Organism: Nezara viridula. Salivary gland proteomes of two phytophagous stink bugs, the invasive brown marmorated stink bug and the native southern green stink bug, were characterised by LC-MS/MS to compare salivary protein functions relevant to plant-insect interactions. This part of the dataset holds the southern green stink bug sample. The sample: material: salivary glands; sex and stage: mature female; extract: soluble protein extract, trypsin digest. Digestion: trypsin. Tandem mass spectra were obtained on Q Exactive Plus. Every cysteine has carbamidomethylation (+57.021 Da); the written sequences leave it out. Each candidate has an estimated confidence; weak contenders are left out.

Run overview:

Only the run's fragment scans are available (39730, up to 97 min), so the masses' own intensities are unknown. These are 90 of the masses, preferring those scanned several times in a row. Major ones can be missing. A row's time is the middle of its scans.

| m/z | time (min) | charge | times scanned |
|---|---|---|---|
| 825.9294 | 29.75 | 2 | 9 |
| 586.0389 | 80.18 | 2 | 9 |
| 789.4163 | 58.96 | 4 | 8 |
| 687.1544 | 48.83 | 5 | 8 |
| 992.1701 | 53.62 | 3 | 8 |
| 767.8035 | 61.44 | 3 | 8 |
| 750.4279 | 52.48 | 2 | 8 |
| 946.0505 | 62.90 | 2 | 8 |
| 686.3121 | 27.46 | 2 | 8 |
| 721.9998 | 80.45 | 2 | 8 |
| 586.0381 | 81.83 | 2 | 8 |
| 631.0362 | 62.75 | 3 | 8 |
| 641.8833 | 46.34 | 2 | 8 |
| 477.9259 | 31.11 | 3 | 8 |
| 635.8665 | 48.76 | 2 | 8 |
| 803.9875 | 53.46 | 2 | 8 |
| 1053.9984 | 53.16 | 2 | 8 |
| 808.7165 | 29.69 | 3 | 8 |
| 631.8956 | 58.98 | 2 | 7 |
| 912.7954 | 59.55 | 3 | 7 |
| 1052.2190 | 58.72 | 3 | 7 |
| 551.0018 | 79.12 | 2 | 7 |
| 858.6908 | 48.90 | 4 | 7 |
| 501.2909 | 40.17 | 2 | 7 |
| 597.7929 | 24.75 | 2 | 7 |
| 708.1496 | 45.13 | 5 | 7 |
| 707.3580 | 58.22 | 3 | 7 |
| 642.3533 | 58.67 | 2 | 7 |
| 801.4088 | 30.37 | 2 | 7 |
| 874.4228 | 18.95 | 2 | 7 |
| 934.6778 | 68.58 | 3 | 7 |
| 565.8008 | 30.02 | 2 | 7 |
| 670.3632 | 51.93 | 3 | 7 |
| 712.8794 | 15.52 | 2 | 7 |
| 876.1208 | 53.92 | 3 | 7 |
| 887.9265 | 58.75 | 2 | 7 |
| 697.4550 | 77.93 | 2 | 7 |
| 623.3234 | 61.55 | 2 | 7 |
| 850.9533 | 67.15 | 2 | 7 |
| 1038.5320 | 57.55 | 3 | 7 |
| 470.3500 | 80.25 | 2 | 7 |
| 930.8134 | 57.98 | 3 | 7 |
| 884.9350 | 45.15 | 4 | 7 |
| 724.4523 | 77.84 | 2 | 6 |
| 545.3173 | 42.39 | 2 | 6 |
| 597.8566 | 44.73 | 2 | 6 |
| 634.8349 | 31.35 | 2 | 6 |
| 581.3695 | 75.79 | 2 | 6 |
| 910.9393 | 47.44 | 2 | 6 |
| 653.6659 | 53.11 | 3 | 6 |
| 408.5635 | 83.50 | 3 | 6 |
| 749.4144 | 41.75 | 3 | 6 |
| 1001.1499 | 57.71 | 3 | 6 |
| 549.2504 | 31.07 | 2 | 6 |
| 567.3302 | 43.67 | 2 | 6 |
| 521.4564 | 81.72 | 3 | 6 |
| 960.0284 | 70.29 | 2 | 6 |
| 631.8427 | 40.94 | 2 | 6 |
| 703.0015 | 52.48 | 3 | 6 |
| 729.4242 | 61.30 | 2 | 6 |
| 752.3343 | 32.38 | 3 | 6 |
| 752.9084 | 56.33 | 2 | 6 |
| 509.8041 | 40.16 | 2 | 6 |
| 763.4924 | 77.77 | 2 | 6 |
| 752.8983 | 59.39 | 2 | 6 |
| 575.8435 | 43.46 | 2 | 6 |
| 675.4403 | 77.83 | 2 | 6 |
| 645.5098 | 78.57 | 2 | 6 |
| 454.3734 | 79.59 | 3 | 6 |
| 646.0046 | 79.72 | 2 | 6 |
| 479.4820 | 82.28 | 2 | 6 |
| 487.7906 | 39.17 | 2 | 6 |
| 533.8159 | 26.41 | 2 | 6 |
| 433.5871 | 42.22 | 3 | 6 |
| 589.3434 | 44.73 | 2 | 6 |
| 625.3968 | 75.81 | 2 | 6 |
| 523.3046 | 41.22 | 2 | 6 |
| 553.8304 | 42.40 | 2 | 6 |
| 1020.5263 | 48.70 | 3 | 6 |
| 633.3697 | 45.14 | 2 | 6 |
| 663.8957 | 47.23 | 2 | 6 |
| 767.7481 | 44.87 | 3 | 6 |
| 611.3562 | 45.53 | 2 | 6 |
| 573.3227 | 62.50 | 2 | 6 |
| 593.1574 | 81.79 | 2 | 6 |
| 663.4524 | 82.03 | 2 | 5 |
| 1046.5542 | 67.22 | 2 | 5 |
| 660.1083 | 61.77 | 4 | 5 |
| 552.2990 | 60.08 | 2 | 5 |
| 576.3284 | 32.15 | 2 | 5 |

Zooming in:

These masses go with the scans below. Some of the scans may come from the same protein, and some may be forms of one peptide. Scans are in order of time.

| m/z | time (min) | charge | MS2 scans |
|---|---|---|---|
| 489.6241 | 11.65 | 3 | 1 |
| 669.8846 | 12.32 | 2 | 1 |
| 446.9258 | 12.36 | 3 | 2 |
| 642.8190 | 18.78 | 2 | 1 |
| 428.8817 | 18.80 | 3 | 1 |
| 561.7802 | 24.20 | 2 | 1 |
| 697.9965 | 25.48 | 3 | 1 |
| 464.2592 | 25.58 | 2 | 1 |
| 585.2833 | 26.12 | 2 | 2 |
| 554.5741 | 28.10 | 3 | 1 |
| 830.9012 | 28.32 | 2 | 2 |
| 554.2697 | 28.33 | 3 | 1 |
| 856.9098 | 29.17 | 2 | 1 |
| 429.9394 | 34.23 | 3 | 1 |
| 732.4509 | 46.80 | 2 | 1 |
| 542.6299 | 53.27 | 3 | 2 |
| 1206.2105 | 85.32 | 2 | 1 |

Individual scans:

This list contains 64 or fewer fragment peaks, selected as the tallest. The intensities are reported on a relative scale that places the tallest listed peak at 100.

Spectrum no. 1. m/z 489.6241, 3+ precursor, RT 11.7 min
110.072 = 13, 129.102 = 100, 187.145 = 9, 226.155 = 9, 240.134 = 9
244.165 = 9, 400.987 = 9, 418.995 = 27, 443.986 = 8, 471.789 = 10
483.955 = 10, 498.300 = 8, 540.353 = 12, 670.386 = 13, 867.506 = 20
Possible peptides:
1. KTIEKPTEPAKPK, probability 90%
Protein: Large ribosomal subunit protein eL33 (NEZAVI_LOCUS12066, A0A9P0HKL9)
What each peak is:
244.17,y2
540.35,y5
867.51,y8
498.30,y9++
129.10,y1-H2O
226.16,y2-H2O
483.96,parent-NH3+++

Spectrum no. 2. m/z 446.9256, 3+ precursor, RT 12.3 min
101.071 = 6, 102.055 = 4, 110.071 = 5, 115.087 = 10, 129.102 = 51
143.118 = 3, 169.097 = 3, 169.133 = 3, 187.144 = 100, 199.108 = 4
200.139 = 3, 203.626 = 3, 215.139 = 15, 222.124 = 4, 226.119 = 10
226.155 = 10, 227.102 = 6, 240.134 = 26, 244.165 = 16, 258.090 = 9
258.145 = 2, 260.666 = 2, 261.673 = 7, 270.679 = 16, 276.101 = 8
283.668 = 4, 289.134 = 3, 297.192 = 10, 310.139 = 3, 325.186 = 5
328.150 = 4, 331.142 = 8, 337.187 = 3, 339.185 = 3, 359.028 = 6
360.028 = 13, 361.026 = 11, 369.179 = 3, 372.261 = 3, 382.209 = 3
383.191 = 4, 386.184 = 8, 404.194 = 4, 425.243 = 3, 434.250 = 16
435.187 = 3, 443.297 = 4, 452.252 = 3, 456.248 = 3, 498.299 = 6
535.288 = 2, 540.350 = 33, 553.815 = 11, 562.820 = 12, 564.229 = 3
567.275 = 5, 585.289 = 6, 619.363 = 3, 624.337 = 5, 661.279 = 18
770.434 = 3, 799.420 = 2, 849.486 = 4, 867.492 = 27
Against scan 1, this peptide measures about 128.10 Da lighter. Recurring here: that scan's y2, y5, y8 and y9++.
Possible peptides:
1. TIEKPTEPAKPK, probability 99%
Protein: Large ribosomal subunit protein eL33 (NEZAVI_LOCUS12066, A0A9P0HKL9)
What each peak is:
244.17,y2
372.26,y3
443.30,y4
540.35,y5
270.68,y5++
770.43,y7
867.49,y8
434.25,y8++
498.30,y9++
562.82,y10++
619.36,y11++
215.14,b2
799.42,b7
129.10,y1-H2O
226.16,y2-H2O
849.49,y8-H2O
425.24,y8-H2O++
553.82,y10-H2O++
187.14,a2
169.10,internal PA
199.11,internal PT
200.14,internal AK
227.10,internal EP
240.13,internal EK-H2O
258.15,internal EK
297.19,internal PAK
310.14,internal PTE-H2O
328.15,internal PTE
456.25,internal EKPT
624.34,internal PTEPAK
102.06,imm E

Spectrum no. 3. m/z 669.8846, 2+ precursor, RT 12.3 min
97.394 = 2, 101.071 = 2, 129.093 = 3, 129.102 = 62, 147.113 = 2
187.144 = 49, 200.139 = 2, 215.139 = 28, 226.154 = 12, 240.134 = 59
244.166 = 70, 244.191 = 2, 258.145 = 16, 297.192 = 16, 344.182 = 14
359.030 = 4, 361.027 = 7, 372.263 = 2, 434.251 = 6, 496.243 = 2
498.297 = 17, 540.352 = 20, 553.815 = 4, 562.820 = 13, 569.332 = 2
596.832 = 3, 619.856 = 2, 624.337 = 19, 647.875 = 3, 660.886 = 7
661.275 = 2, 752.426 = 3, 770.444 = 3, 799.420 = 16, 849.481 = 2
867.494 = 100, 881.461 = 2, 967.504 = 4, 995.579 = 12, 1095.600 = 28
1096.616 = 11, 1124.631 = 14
The same neutral mass as scan 2, at another charge and at about the same time. Shared peaks include scan 2's y2, y3, y5, y7, y8, y8++, y9++ and y10++.
Possible peptides:
1. TIEKPTEPAKPK, probability 99%
Protein: Large ribosomal subunit protein eL33 (NEZAVI_LOCUS12066, A0A9P0HKL9)
What each peak is:
147.11,y1
244.17,y2
372.26,y3
540.35,y5
770.44,y7
867.49,y8
434.25,y8++
995.58,y9
498.30,y9++
1124.63,y10
562.82,y10++
215.14,b2
344.18,b3
569.33,b5
799.42,b7
967.50,b9
1095.60,b10
596.83,b11++
129.10,y1-H2O
226.15,y2-H2O
752.43,y7-H2O
849.48,y8-H2O
553.82,y10-H2O++
187.14,a2
660.89,parent-H2O++
200.14,internal AK
240.13,internal EK-H2O
258.15,internal EK
297.19,internal PAK
496.24,internal PTEPA
624.34,internal PTEPAK

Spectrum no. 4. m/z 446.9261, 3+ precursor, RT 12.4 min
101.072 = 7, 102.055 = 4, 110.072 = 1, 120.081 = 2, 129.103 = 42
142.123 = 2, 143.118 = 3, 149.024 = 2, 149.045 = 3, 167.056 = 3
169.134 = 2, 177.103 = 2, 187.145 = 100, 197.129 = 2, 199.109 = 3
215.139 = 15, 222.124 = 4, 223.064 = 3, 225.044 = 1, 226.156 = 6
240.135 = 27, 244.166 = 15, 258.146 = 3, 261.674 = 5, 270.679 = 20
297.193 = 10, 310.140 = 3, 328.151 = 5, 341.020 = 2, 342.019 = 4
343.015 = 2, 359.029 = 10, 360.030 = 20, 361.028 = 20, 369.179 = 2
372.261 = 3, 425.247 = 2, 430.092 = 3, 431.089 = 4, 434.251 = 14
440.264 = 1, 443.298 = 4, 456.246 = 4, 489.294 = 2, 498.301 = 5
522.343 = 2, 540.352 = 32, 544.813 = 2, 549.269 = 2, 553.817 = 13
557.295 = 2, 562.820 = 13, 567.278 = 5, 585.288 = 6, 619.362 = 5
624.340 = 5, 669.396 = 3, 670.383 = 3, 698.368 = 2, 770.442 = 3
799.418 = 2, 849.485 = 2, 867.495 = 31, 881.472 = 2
Same precursor as scan 2 and at about the same time. Shared peaks include that scan's y5, y5++, y7, y8, y8++, y9++, y10++ and y11++.
Possible peptides:
1. TIEKPTEPAKPK, probability 99%
Protein: Large ribosomal subunit protein eL33 (NEZAVI_LOCUS12066, A0A9P0HKL9)
What each peak is:
244.17,y2
372.26,y3
443.30,y4
540.35,y5
270.68,y5++
669.40,y6
770.44,y7
867.50,y8
434.25,y8++
498.30,y9++
562.82,y10++
619.36,y11++
215.14,b2
670.38,b6
799.42,b7
129.10,y1-H2O
226.16,y2-H2O
849.49,y8-H2O
425.25,y8-H2O++
489.29,y9-H2O++
553.82,y10-H2O++
197.13,b2-H2O
187.15,a2
199.11,internal PT
240.14,internal EK-H2O
258.15,internal EK
297.19,internal PAK
310.14,internal PTE-H2O
328.15,internal PTE
456.25,internal EKPT
624.34,internal PTEPAK
102.06,imm E

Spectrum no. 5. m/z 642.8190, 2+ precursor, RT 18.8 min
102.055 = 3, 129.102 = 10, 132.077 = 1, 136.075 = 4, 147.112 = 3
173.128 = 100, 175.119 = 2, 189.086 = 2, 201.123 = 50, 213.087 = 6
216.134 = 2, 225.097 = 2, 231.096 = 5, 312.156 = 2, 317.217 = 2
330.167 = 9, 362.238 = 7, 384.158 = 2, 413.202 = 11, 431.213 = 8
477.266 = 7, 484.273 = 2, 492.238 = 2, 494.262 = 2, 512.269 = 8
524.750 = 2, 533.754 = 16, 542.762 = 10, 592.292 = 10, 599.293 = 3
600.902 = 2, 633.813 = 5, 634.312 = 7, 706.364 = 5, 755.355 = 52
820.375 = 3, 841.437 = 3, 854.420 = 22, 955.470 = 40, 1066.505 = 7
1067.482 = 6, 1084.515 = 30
Possible peptides:
1. SLETVYDDSKK, probability 99%
Protein: Glucosidase II subunit alpha (NEZAVI_LOCUS6375, A0A9P0H6F1)
What each peak is:
147.11,y1
362.24,y3
477.27,y4
592.29,y5
755.36,y6
854.42,y7
955.47,y8
1084.52,y9
542.76,y9++
201.12,b2
330.17,b3
431.21,b4
129.10,y1-H2O
1066.51,y9-H2O
1067.48,y9-NH3
533.75,y9-H2O++
312.16,b3-H2O
413.20,b4-H2O
512.27,b5-H2O
173.13,a2
633.81,parent-H2O++
634.31,parent-NH3++
213.09,internal ET-H2O
216.13,internal SK
231.10,internal ET
102.06,imm E
136.08,imm Y

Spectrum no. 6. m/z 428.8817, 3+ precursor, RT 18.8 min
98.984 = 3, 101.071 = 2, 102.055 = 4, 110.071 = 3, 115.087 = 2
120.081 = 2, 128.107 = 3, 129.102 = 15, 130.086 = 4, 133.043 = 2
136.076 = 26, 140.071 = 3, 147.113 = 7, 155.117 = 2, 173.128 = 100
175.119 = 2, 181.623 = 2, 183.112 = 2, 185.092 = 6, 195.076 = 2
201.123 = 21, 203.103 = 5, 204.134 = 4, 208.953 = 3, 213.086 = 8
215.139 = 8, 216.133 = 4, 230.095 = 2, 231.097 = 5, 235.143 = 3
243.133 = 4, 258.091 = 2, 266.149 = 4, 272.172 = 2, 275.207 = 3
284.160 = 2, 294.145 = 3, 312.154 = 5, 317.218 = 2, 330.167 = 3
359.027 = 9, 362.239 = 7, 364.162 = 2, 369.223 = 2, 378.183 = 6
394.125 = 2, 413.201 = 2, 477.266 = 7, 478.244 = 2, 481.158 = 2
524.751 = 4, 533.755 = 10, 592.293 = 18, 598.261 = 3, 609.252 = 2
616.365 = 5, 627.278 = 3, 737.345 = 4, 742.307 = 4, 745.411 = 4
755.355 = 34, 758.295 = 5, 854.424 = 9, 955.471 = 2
Same neutral mass as scan 5, at another charge and at about the same time. Shared peaks include that scan's b3, y1, y3, y4, y5, y6, y7 and y8.
Possible peptides:
1. SLETVYDDSKK, probability 99%
Protein: Glucosidase II subunit alpha (NEZAVI_LOCUS6375, A0A9P0H6F1)
What each peak is:
147.11,y1
275.21,y2
362.24,y3
181.62,y3++
477.27,y4
592.29,y5
755.36,y6
378.18,y6++
854.42,y7
955.47,y8
478.24,y8++
201.12,b2
330.17,b3
129.10,y1-H2O
130.09,y1-NH3
737.35,y6-H2O
533.76,y9-H2O++
183.11,b2-H2O
312.15,b3-H2O
413.20,b4-H2O
173.13,a2
203.10,internal ET-CO
213.09,internal ET-H2O
215.14,internal LE-CO
216.13,internal SK
231.10,internal ET
243.13,internal LE
394.13,internal YDD
481.16,internal YDDS
102.06,imm E
136.08,imm Y

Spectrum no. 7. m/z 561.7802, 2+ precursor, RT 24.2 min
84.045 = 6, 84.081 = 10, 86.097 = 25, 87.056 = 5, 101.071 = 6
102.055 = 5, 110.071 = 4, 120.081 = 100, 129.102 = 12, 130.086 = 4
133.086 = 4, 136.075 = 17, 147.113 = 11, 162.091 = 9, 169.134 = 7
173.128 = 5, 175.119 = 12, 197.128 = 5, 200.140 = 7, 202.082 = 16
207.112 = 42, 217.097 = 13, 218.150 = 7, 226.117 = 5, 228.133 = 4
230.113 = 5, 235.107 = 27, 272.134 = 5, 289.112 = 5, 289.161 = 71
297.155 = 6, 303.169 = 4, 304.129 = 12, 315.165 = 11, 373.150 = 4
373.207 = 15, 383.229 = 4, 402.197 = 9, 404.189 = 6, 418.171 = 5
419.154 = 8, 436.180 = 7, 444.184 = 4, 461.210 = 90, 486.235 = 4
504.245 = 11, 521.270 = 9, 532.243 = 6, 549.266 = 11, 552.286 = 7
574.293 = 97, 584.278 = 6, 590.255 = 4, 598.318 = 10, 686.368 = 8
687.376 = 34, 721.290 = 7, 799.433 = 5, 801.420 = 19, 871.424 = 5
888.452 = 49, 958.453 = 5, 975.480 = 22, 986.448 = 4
Possible peptides:
1. FSSNLIGDNR, probability 99%
Protein: Glucosidase II subunit alpha (NEZAVI_LOCUS6375, A0A9P0H6F1)
What each peak is:
175.12,y1
289.16,y2
404.19,y3
461.21,y4
574.29,y5
687.38,y6
801.42,y7
888.45,y8
975.48,y9
235.11,b2
436.18,b4
549.27,b5
272.13,y2-NH3
444.18,y4-NH3
871.42,y8-NH3
958.45,y9-NH3
217.10,b2-H2O
304.13,b3-H2O
418.17,b4-H2O
419.15,b4-NH3
532.24,b5-NH3
207.11,a2
521.27,a5
200.14,internal NL-CO
202.08,internal SN
228.13,internal NL
289.11,internal SSN
297.16,internal SNL-H2O
315.17,internal SNL
402.20,internal SSNL
86.10,imm L/I
87.06,imm N
120.08,imm F

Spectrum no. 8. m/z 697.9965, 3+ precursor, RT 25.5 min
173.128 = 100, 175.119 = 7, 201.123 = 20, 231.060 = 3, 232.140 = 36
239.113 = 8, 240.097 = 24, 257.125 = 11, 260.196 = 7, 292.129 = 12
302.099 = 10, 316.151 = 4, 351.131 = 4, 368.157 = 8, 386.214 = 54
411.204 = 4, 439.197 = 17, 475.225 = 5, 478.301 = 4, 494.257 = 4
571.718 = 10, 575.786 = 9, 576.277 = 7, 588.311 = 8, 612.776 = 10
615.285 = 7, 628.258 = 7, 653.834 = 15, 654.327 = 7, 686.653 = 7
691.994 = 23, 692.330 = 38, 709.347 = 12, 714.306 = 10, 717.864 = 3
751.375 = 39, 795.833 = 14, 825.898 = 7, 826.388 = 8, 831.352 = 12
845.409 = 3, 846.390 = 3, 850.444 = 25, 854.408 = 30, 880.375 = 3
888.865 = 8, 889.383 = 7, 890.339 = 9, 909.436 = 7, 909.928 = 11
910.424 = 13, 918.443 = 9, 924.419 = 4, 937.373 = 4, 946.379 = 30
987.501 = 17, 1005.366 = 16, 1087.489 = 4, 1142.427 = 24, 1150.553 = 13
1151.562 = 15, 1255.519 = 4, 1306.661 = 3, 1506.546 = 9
Possible peptides:
1. QQQGSEQGVYHVYLQDGR, probability 99%
Protein: Uncharacterized protein (NEZAVI_LOCUS12549, A0A9P0MT54)
What each peak is:
175.12,y1
232.14,y2
475.23,y4
588.31,y5
751.38,y6
850.44,y7
987.50,y8
494.26,y8++
1150.55,y9
575.79,y9++
1306.66,y11
653.83,y11++
717.86,y12++
825.90,y14++
854.41,y15++
918.44,y16++
257.13,b2
709.35,y12-NH3++
845.41,y15-H2O++
909.44,y16-H2O++
909.93,y16-NH3++
239.11,b2-H2O
240.10,b2-NH3
368.16,b3-NH3
924.42,b9-H2O
1087.49,b10-H2O
612.78,b11-H2O++
691.99,parent-H2O+++
692.33,parent-NH3+++
910.42,y16-NH3++ M+1
1151.56,y9 M+1
Likely also present: SIDDAYTALHDCDNDPNR, charge 3, m/z 697.96; its peaks: b2 201.12, b3 316.15, y3 386.21, y5 615.29, y7 890.34, y8 1005.37, y9 1142.43, y10 1255.52

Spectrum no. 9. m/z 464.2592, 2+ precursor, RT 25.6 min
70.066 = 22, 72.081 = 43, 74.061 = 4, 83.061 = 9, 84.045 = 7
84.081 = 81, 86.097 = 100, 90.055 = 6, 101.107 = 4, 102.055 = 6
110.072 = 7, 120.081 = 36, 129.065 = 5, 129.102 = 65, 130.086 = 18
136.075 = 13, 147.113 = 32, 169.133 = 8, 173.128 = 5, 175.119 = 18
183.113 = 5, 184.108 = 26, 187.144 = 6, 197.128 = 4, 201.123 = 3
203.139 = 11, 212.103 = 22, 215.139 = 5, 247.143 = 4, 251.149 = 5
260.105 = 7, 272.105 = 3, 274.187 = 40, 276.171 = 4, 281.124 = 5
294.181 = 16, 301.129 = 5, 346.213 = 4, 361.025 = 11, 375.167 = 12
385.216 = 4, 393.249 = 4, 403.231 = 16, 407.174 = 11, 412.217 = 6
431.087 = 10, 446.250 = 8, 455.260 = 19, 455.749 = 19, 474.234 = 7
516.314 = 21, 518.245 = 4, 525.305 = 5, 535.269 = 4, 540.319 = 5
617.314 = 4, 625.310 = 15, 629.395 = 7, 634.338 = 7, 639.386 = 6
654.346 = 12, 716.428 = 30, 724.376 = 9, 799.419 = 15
Possible peptides:
1. KCVFVFK, probability 99%
Protein: Large ribosomal subunit protein eL33 (NEZAVI_LOCUS12066, A0A9P0HKL9)
What each peak is:
147.11,y1
294.18,y2
393.25,y3
540.32,y4
639.39,y5
799.42,y6
535.27,b4
634.34,b5
129.10,y1-H2O
130.09,y1-NH3
276.17,y2-H2O
272.11,b2-NH3
518.25,b4-NH3
617.31,b5-NH3
101.11,a1
455.75,parent-NH3++
346.21,internal VFV
407.17,internal CVF
72.08,imm V
84.08,imm K-NH3
120.08,imm F

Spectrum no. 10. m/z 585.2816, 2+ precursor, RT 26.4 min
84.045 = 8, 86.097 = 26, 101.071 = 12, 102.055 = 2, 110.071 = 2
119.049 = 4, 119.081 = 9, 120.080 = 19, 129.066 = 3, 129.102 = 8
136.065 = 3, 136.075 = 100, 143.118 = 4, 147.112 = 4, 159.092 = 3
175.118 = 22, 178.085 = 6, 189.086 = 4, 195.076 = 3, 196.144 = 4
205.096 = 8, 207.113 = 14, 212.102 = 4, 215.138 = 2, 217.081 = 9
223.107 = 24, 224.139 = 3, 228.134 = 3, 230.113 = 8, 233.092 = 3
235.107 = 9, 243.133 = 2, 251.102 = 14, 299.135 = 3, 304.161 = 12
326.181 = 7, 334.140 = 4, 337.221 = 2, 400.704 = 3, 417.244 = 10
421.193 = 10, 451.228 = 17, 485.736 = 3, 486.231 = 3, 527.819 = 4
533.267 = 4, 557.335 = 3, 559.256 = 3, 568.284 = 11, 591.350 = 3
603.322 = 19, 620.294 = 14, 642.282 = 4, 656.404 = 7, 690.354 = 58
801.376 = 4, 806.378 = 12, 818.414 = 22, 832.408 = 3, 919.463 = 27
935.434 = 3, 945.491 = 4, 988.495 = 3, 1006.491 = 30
Possible peptides:
1. YSTQSWIER, probability 99%
Protein: Glucosidase II subunit alpha (NEZAVI_LOCUS6375, A0A9P0H6F1)
What each peak is:
175.12,y1
304.16,y2
417.24,y3
603.32,y4
690.35,y5
818.41,y6
919.46,y7
1006.49,y8
251.10,b2
400.70,y6-H2O++
451.23,y7-H2O++
233.09,b2-H2O
334.14,b3-H2O
223.11,a2
189.09,internal ST
212.10,internal TQ-H2O
215.14,internal IE-CO
230.11,internal TQ
243.13,internal IE
84.05,imm E-H2O
86.10,imm L/I
101.07,imm Q
102.06,imm E
136.08,imm Y
159.09,imm W

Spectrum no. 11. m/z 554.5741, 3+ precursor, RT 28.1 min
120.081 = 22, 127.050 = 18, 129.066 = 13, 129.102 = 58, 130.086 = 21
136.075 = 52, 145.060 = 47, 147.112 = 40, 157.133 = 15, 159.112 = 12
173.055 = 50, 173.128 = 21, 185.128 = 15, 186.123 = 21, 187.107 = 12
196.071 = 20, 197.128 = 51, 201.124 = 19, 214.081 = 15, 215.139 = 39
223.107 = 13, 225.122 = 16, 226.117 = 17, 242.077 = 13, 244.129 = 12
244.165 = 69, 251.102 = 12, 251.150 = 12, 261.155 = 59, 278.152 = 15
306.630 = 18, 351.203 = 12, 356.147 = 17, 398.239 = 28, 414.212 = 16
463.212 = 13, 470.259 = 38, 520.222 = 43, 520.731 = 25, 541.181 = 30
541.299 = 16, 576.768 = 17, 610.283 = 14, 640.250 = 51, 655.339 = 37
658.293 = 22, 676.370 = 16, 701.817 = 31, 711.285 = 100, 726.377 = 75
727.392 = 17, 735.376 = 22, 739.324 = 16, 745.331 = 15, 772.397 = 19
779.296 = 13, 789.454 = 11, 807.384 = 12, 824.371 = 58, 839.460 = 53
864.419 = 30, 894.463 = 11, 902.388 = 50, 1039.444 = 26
Possible peptides:
1. DGSSYIHYEFSDNK, probability 99%
Protein: Glucosidase II subunit alpha (NEZAVI_LOCUS6375, A0A9P0H6F1)
What each peak is:
147.11,y1
261.16,y2
463.21,y4
610.28,y5
739.32,y6
902.39,y7
1039.44,y8
520.22,y8++
576.77,y9++
658.29,y10++
701.82,y11++
745.33,y12++
173.06,b2
129.10,y1-H2O
130.09,y1-NH3
244.13,y2-NH3
223.11,y4-H2O++
242.08,b3-H2O
145.06,a2
414.21,internal YIH
120.08,imm F
136.08,imm Y

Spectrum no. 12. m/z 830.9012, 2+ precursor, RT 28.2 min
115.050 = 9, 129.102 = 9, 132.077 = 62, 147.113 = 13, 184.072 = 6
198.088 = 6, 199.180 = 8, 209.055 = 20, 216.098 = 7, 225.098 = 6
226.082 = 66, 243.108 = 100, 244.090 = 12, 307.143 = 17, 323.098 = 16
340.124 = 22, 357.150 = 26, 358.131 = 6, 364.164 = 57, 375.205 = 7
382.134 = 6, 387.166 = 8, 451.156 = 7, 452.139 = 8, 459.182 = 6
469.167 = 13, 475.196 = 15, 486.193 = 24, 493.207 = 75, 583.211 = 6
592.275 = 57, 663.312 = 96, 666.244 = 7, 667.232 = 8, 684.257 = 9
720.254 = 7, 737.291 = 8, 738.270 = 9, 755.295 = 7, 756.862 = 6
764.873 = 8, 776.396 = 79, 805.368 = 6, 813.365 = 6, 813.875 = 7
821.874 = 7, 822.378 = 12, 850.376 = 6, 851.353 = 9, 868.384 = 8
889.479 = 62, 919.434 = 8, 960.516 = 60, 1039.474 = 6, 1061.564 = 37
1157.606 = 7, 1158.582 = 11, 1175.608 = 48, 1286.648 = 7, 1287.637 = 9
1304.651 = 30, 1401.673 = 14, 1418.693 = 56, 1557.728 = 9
Possible peptides:
1. NQNENTALLAVEGCK, probability 99%
Protein: Large ribosomal subunit protein eL33 (NEZAVI_LOCUS12066, A0A9P0HKL9)
What each peak is:
147.11,y1
307.14,y2
364.16,y3
493.21,y4
592.28,y5
663.31,y6
776.40,y7
889.48,y8
960.52,y9
1061.56,y10
1175.61,y11
1304.65,y12
1418.69,y13
243.11,b2
357.15,b3
486.19,b4
129.10,y1-H2O
475.20,y4-H2O
1157.61,y11-H2O
1158.58,y11-NH3
1286.65,y12-H2O
1401.67,y13-NH3
764.87,y14-H2O++
225.10,b2-H2O
226.08,b2-NH3
340.12,b3-NH3
469.17,b4-NH3
583.21,b5-NH3
684.26,b6-NH3
755.30,b7-NH3
868.38,b8-NH3
198.09,internal NT-H2O
216.10,internal NT
244.09,internal NE
459.18,internal NENT

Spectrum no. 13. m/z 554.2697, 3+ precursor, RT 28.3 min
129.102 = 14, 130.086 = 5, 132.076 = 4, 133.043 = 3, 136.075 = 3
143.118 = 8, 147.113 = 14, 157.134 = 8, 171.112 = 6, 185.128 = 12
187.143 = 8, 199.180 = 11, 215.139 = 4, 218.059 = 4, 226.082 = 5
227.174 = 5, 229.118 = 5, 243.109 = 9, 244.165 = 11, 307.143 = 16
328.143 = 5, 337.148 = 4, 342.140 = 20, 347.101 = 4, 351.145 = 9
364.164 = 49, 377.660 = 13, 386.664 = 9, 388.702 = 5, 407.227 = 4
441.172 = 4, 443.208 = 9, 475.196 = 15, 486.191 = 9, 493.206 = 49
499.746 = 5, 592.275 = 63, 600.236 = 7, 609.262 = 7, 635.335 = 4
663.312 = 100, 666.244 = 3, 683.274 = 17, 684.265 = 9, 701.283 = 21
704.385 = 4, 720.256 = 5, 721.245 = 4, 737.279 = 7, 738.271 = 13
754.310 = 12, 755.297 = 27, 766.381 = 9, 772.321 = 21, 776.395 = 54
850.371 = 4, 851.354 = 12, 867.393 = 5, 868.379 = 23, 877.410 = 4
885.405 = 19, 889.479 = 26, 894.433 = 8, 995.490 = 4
The same neutral mass as scan 12, at another charge and at about the same time. Shared peaks include that scan's y1, y2, y3, y4, y5, y6, y7 and y8.
Possible peptides:
1. NQNENTALLAVEGCK, probability 99%
Protein: Large ribosomal subunit protein eL33 (NEZAVI_LOCUS12066, A0A9P0HKL9)
What each peak is:
147.11,y1
307.14,y2
364.16,y3
493.21,y4
592.28,y5
663.31,y6
776.40,y7
388.70,y7++
889.48,y8
243.11,b2
486.19,b4
600.24,b5
701.28,b6
772.32,b7
885.41,b8
129.10,y1-H2O
130.09,y1-NH3
475.20,y4-H2O
226.08,b2-NH3
683.27,b6-H2O
754.31,b7-H2O
755.30,b7-NH3
867.39,b8-H2O
868.38,b8-NH3
143.12,internal AV-CO
157.13,internal AL-CO
171.11,internal AV
185.13,internal AL
199.18,internal LL-CO
218.06,internal GC
227.17,internal LL
229.12,internal VE
347.10,internal EGC
133.04,imm C(cam)

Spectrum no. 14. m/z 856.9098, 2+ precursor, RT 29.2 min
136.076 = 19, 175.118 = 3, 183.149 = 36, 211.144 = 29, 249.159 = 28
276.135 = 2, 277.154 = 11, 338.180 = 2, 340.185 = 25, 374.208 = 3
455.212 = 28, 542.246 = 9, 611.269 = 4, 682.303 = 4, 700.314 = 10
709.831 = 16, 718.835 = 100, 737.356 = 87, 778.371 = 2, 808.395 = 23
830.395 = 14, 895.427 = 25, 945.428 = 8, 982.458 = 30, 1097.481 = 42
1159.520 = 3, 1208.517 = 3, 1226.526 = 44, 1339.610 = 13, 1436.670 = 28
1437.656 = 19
Possible peptides:
1. YLPLEDSSAPSSQYR, probability 99%
Protein: Uncharacterized protein (NEZAVI_LOCUS12549, A0A9P0MT54)
What each peak is:
175.12,y1
338.18,y2
737.36,y6
808.40,y7
895.43,y8
982.46,y9
1097.48,y10
1226.53,y11
1339.61,y12
1436.67,y13
718.84,y13++
277.15,b2
374.21,b3
1208.52,y11-H2O
709.83,y13-H2O++
249.16,a2
183.15,internal LP-CO
211.14,internal LP
340.19,internal PLE
455.21,internal PLED
542.25,internal PLEDS
136.08,imm Y

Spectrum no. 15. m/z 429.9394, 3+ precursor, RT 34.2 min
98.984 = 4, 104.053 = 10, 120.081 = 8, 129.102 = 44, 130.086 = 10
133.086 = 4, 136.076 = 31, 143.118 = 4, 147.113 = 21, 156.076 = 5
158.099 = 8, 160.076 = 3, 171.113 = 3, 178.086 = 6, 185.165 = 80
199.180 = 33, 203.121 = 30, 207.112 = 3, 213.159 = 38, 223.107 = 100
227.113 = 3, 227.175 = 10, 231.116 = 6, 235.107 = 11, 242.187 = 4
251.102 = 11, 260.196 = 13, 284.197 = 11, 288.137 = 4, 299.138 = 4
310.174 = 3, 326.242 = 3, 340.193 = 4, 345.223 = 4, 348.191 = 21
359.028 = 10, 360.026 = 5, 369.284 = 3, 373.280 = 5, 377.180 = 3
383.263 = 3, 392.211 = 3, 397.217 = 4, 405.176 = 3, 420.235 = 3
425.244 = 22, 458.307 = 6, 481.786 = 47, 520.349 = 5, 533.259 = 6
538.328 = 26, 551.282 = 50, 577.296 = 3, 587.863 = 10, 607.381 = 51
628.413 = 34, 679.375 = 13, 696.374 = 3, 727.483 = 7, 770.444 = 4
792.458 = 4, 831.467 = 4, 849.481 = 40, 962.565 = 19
Possible peptides:
1. IVILGLKPGSYK, probability 99%
Protein: Glucosidase II subunit alpha (NEZAVI_LOCUS6375, A0A9P0H6F1)
What each peak is:
147.11,y1
310.17,y2
551.28,y5
679.38,y6
340.19,y6++
792.46,y7
849.48,y8
425.24,y8++
962.57,y9
481.79,y9++
538.33,y10++
587.86,y11++
213.16,b2
326.24,b3
129.10,y1-H2O
130.09,y1-NH3
831.47,y8-H2O
185.17,a2
143.12,internal LG-CO
171.11,internal LG
199.18,internal IL-CO
223.11,internal SY-CO
227.18,internal IL
242.19,internal LK
251.10,internal SY
284.20,internal ILG
383.26,internal VILG
405.18,internal PGSY
136.08,imm Y

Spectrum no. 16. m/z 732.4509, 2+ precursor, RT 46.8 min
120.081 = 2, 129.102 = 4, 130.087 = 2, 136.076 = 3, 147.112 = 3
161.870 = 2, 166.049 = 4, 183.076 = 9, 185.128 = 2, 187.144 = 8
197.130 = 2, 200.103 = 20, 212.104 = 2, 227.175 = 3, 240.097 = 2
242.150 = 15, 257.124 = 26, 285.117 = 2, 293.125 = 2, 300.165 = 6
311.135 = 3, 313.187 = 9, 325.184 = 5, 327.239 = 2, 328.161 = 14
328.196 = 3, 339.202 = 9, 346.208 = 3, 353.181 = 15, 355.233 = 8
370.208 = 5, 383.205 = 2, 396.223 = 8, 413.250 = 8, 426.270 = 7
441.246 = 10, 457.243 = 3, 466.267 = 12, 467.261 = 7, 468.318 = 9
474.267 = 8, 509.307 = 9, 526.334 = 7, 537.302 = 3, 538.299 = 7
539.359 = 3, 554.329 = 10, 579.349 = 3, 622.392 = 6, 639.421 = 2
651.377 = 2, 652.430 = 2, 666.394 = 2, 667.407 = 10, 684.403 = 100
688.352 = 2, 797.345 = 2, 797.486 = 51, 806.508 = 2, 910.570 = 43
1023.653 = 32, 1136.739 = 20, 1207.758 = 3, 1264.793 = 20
Possible peptides:
1. AQGALLLLPLQQAK, probability 99%
Protein: Uncharacterized protein (NEZAVI_LOCUS12549, A0A9P0MT54)
What each peak is:
147.11,y1
346.21,y3
474.27,y4
684.40,y6
797.49,y7
910.57,y8
1023.65,y9
1136.74,y10
1264.79,y12
200.10,b2
257.12,b3
328.16,b4
441.25,b5
554.33,b6
667.41,b7
129.10,y1-H2O
130.09,y1-NH3
328.20,y3-H2O
457.24,y4-NH3
183.08,b2-NH3
240.10,b3-NH3
311.14,b4-NH3
537.30,b6-NH3
300.17,a4
413.25,a5
526.33,a6
639.42,a7
185.13,internal AL
227.18,internal LL
242.15,internal LQ
339.20,internal PLQ
355.23,internal GALL
370.21,internal LQQ
467.26,internal PLQQ
538.30,internal PLQQA

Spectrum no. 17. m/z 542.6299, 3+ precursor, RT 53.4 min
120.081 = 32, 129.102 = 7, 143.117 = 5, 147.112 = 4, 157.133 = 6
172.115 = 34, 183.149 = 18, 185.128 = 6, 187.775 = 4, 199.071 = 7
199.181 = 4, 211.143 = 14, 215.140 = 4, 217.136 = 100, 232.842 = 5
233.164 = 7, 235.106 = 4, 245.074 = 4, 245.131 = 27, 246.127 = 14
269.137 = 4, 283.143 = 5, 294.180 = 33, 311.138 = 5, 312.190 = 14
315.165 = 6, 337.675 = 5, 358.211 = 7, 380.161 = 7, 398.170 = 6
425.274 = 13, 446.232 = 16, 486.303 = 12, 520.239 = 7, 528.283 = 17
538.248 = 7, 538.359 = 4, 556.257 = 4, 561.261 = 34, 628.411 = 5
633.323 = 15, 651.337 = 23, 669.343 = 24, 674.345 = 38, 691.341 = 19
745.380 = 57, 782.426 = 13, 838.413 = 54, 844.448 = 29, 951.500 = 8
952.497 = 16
Possible peptides:
1. EDPITLIVALDNQGK, probability 99%
Protein: Glucosidase II subunit alpha (NEZAVI_LOCUS6375, A0A9P0H6F1)
What each peak is:
147.11,y1
446.23,y4
561.26,y5
674.35,y6
337.68,y6++
745.38,y7
844.45,y8
245.07,b2
556.26,b5
669.34,b6
782.43,b7
129.10,y1-H2O
315.17,y3-NH3
538.25,b5-H2O
651.34,b6-H2O
294.18,internal PIT-H2O
312.19,internal PIT
425.27,internal PITL
538.36,internal PITLI

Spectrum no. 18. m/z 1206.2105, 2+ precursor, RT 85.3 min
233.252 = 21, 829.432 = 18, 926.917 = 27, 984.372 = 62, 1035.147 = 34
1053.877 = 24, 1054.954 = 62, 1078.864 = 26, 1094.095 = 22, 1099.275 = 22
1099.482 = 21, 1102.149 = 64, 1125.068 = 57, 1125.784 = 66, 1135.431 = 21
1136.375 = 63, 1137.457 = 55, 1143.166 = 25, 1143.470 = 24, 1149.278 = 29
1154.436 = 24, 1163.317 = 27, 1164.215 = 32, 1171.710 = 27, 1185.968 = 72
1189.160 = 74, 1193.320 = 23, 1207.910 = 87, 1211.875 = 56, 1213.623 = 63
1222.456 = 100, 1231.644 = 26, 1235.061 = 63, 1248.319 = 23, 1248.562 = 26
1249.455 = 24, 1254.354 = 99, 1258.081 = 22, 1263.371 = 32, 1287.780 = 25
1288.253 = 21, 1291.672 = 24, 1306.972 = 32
Possible peptides: no confident match

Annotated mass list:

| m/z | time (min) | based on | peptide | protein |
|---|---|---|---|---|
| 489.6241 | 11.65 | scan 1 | KTIEKPTEPAKPK | Large ribosomal subunit protein eL33 (A0A9P0HKL9) |
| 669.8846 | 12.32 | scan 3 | TIEKPTEPAKPK | Large ribosomal subunit protein eL33 (A0A9P0HKL9) |
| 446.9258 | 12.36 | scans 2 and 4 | TIEKPTEPAKPK | Large ribosomal subunit protein eL33 (A0A9P0HKL9) |
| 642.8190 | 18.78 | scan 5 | SLETVYDDSKK | Glucosidase II subunit alpha (A0A9P0H6F1) |
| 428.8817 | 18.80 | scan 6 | SLETVYDDSKK | Glucosidase II subunit alpha (A0A9P0H6F1) |
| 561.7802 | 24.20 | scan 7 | FSSNLIGDNR | Glucosidase II subunit alpha (A0A9P0H6F1) |
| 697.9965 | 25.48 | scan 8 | QQQGSEQGVYHVYLQDGR | Uncharacterized protein (A0A9P0MT54) |
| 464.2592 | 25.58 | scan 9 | KCVFVFK | Large ribosomal subunit protein eL33 (A0A9P0HKL9) |
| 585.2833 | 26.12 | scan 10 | YSTQSWIER | Glucosidase II subunit alpha (A0A9P0H6F1) |
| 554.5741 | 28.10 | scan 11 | DGSSYIHYEFSDNK | Glucosidase II subunit alpha (A0A9P0H6F1) |
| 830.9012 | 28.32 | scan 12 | NQNENTALLAVEGCK | Large ribosomal subunit protein eL33 (A0A9P0HKL9) |
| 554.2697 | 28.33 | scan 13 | NQNENTALLAVEGCK | Large ribosomal subunit protein eL33 (A0A9P0HKL9) |
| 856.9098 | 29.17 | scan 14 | YLPLEDSSAPSSQYR | Uncharacterized protein (A0A9P0MT54) |
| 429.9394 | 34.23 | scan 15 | IVILGLKPGSYK | Glucosidase II subunit alpha (A0A9P0H6F1) |
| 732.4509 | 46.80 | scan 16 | AQGALLLLPLQQAK | Uncharacterized protein (A0A9P0MT54) |
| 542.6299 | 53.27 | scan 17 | EDPITLIVALDNQGK | Glucosidase II subunit alpha (A0A9P0H6F1) |
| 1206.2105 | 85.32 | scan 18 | unlabelled | - |

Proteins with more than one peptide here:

- Scans 1, 2, 3, 4, 9, 12 and 13: 4 peptides of Large ribosomal subunit protein eL33 (NEZAVI_LOCUS12066, A0A9P0HKL9). These scans cover residues 24-36, 64-78 and 90-96 of its 136 residues.
- Scans 5, 6, 7, 10, 11, 15 and 17: 6 peptides of Glucosidase II subunit alpha (NEZAVI_LOCUS6375, A0A9P0H6F1). These scans cover residues 789-803, 823-867 and 878-888 of its 908 residues.
- Scans 8, 14 and 16: 3 peptides of Uncharacterized protein (NEZAVI_LOCUS12549, A0A9P0MT54). These scans cover residues 91-104, 139-156 and 251-265 of its 467 residues.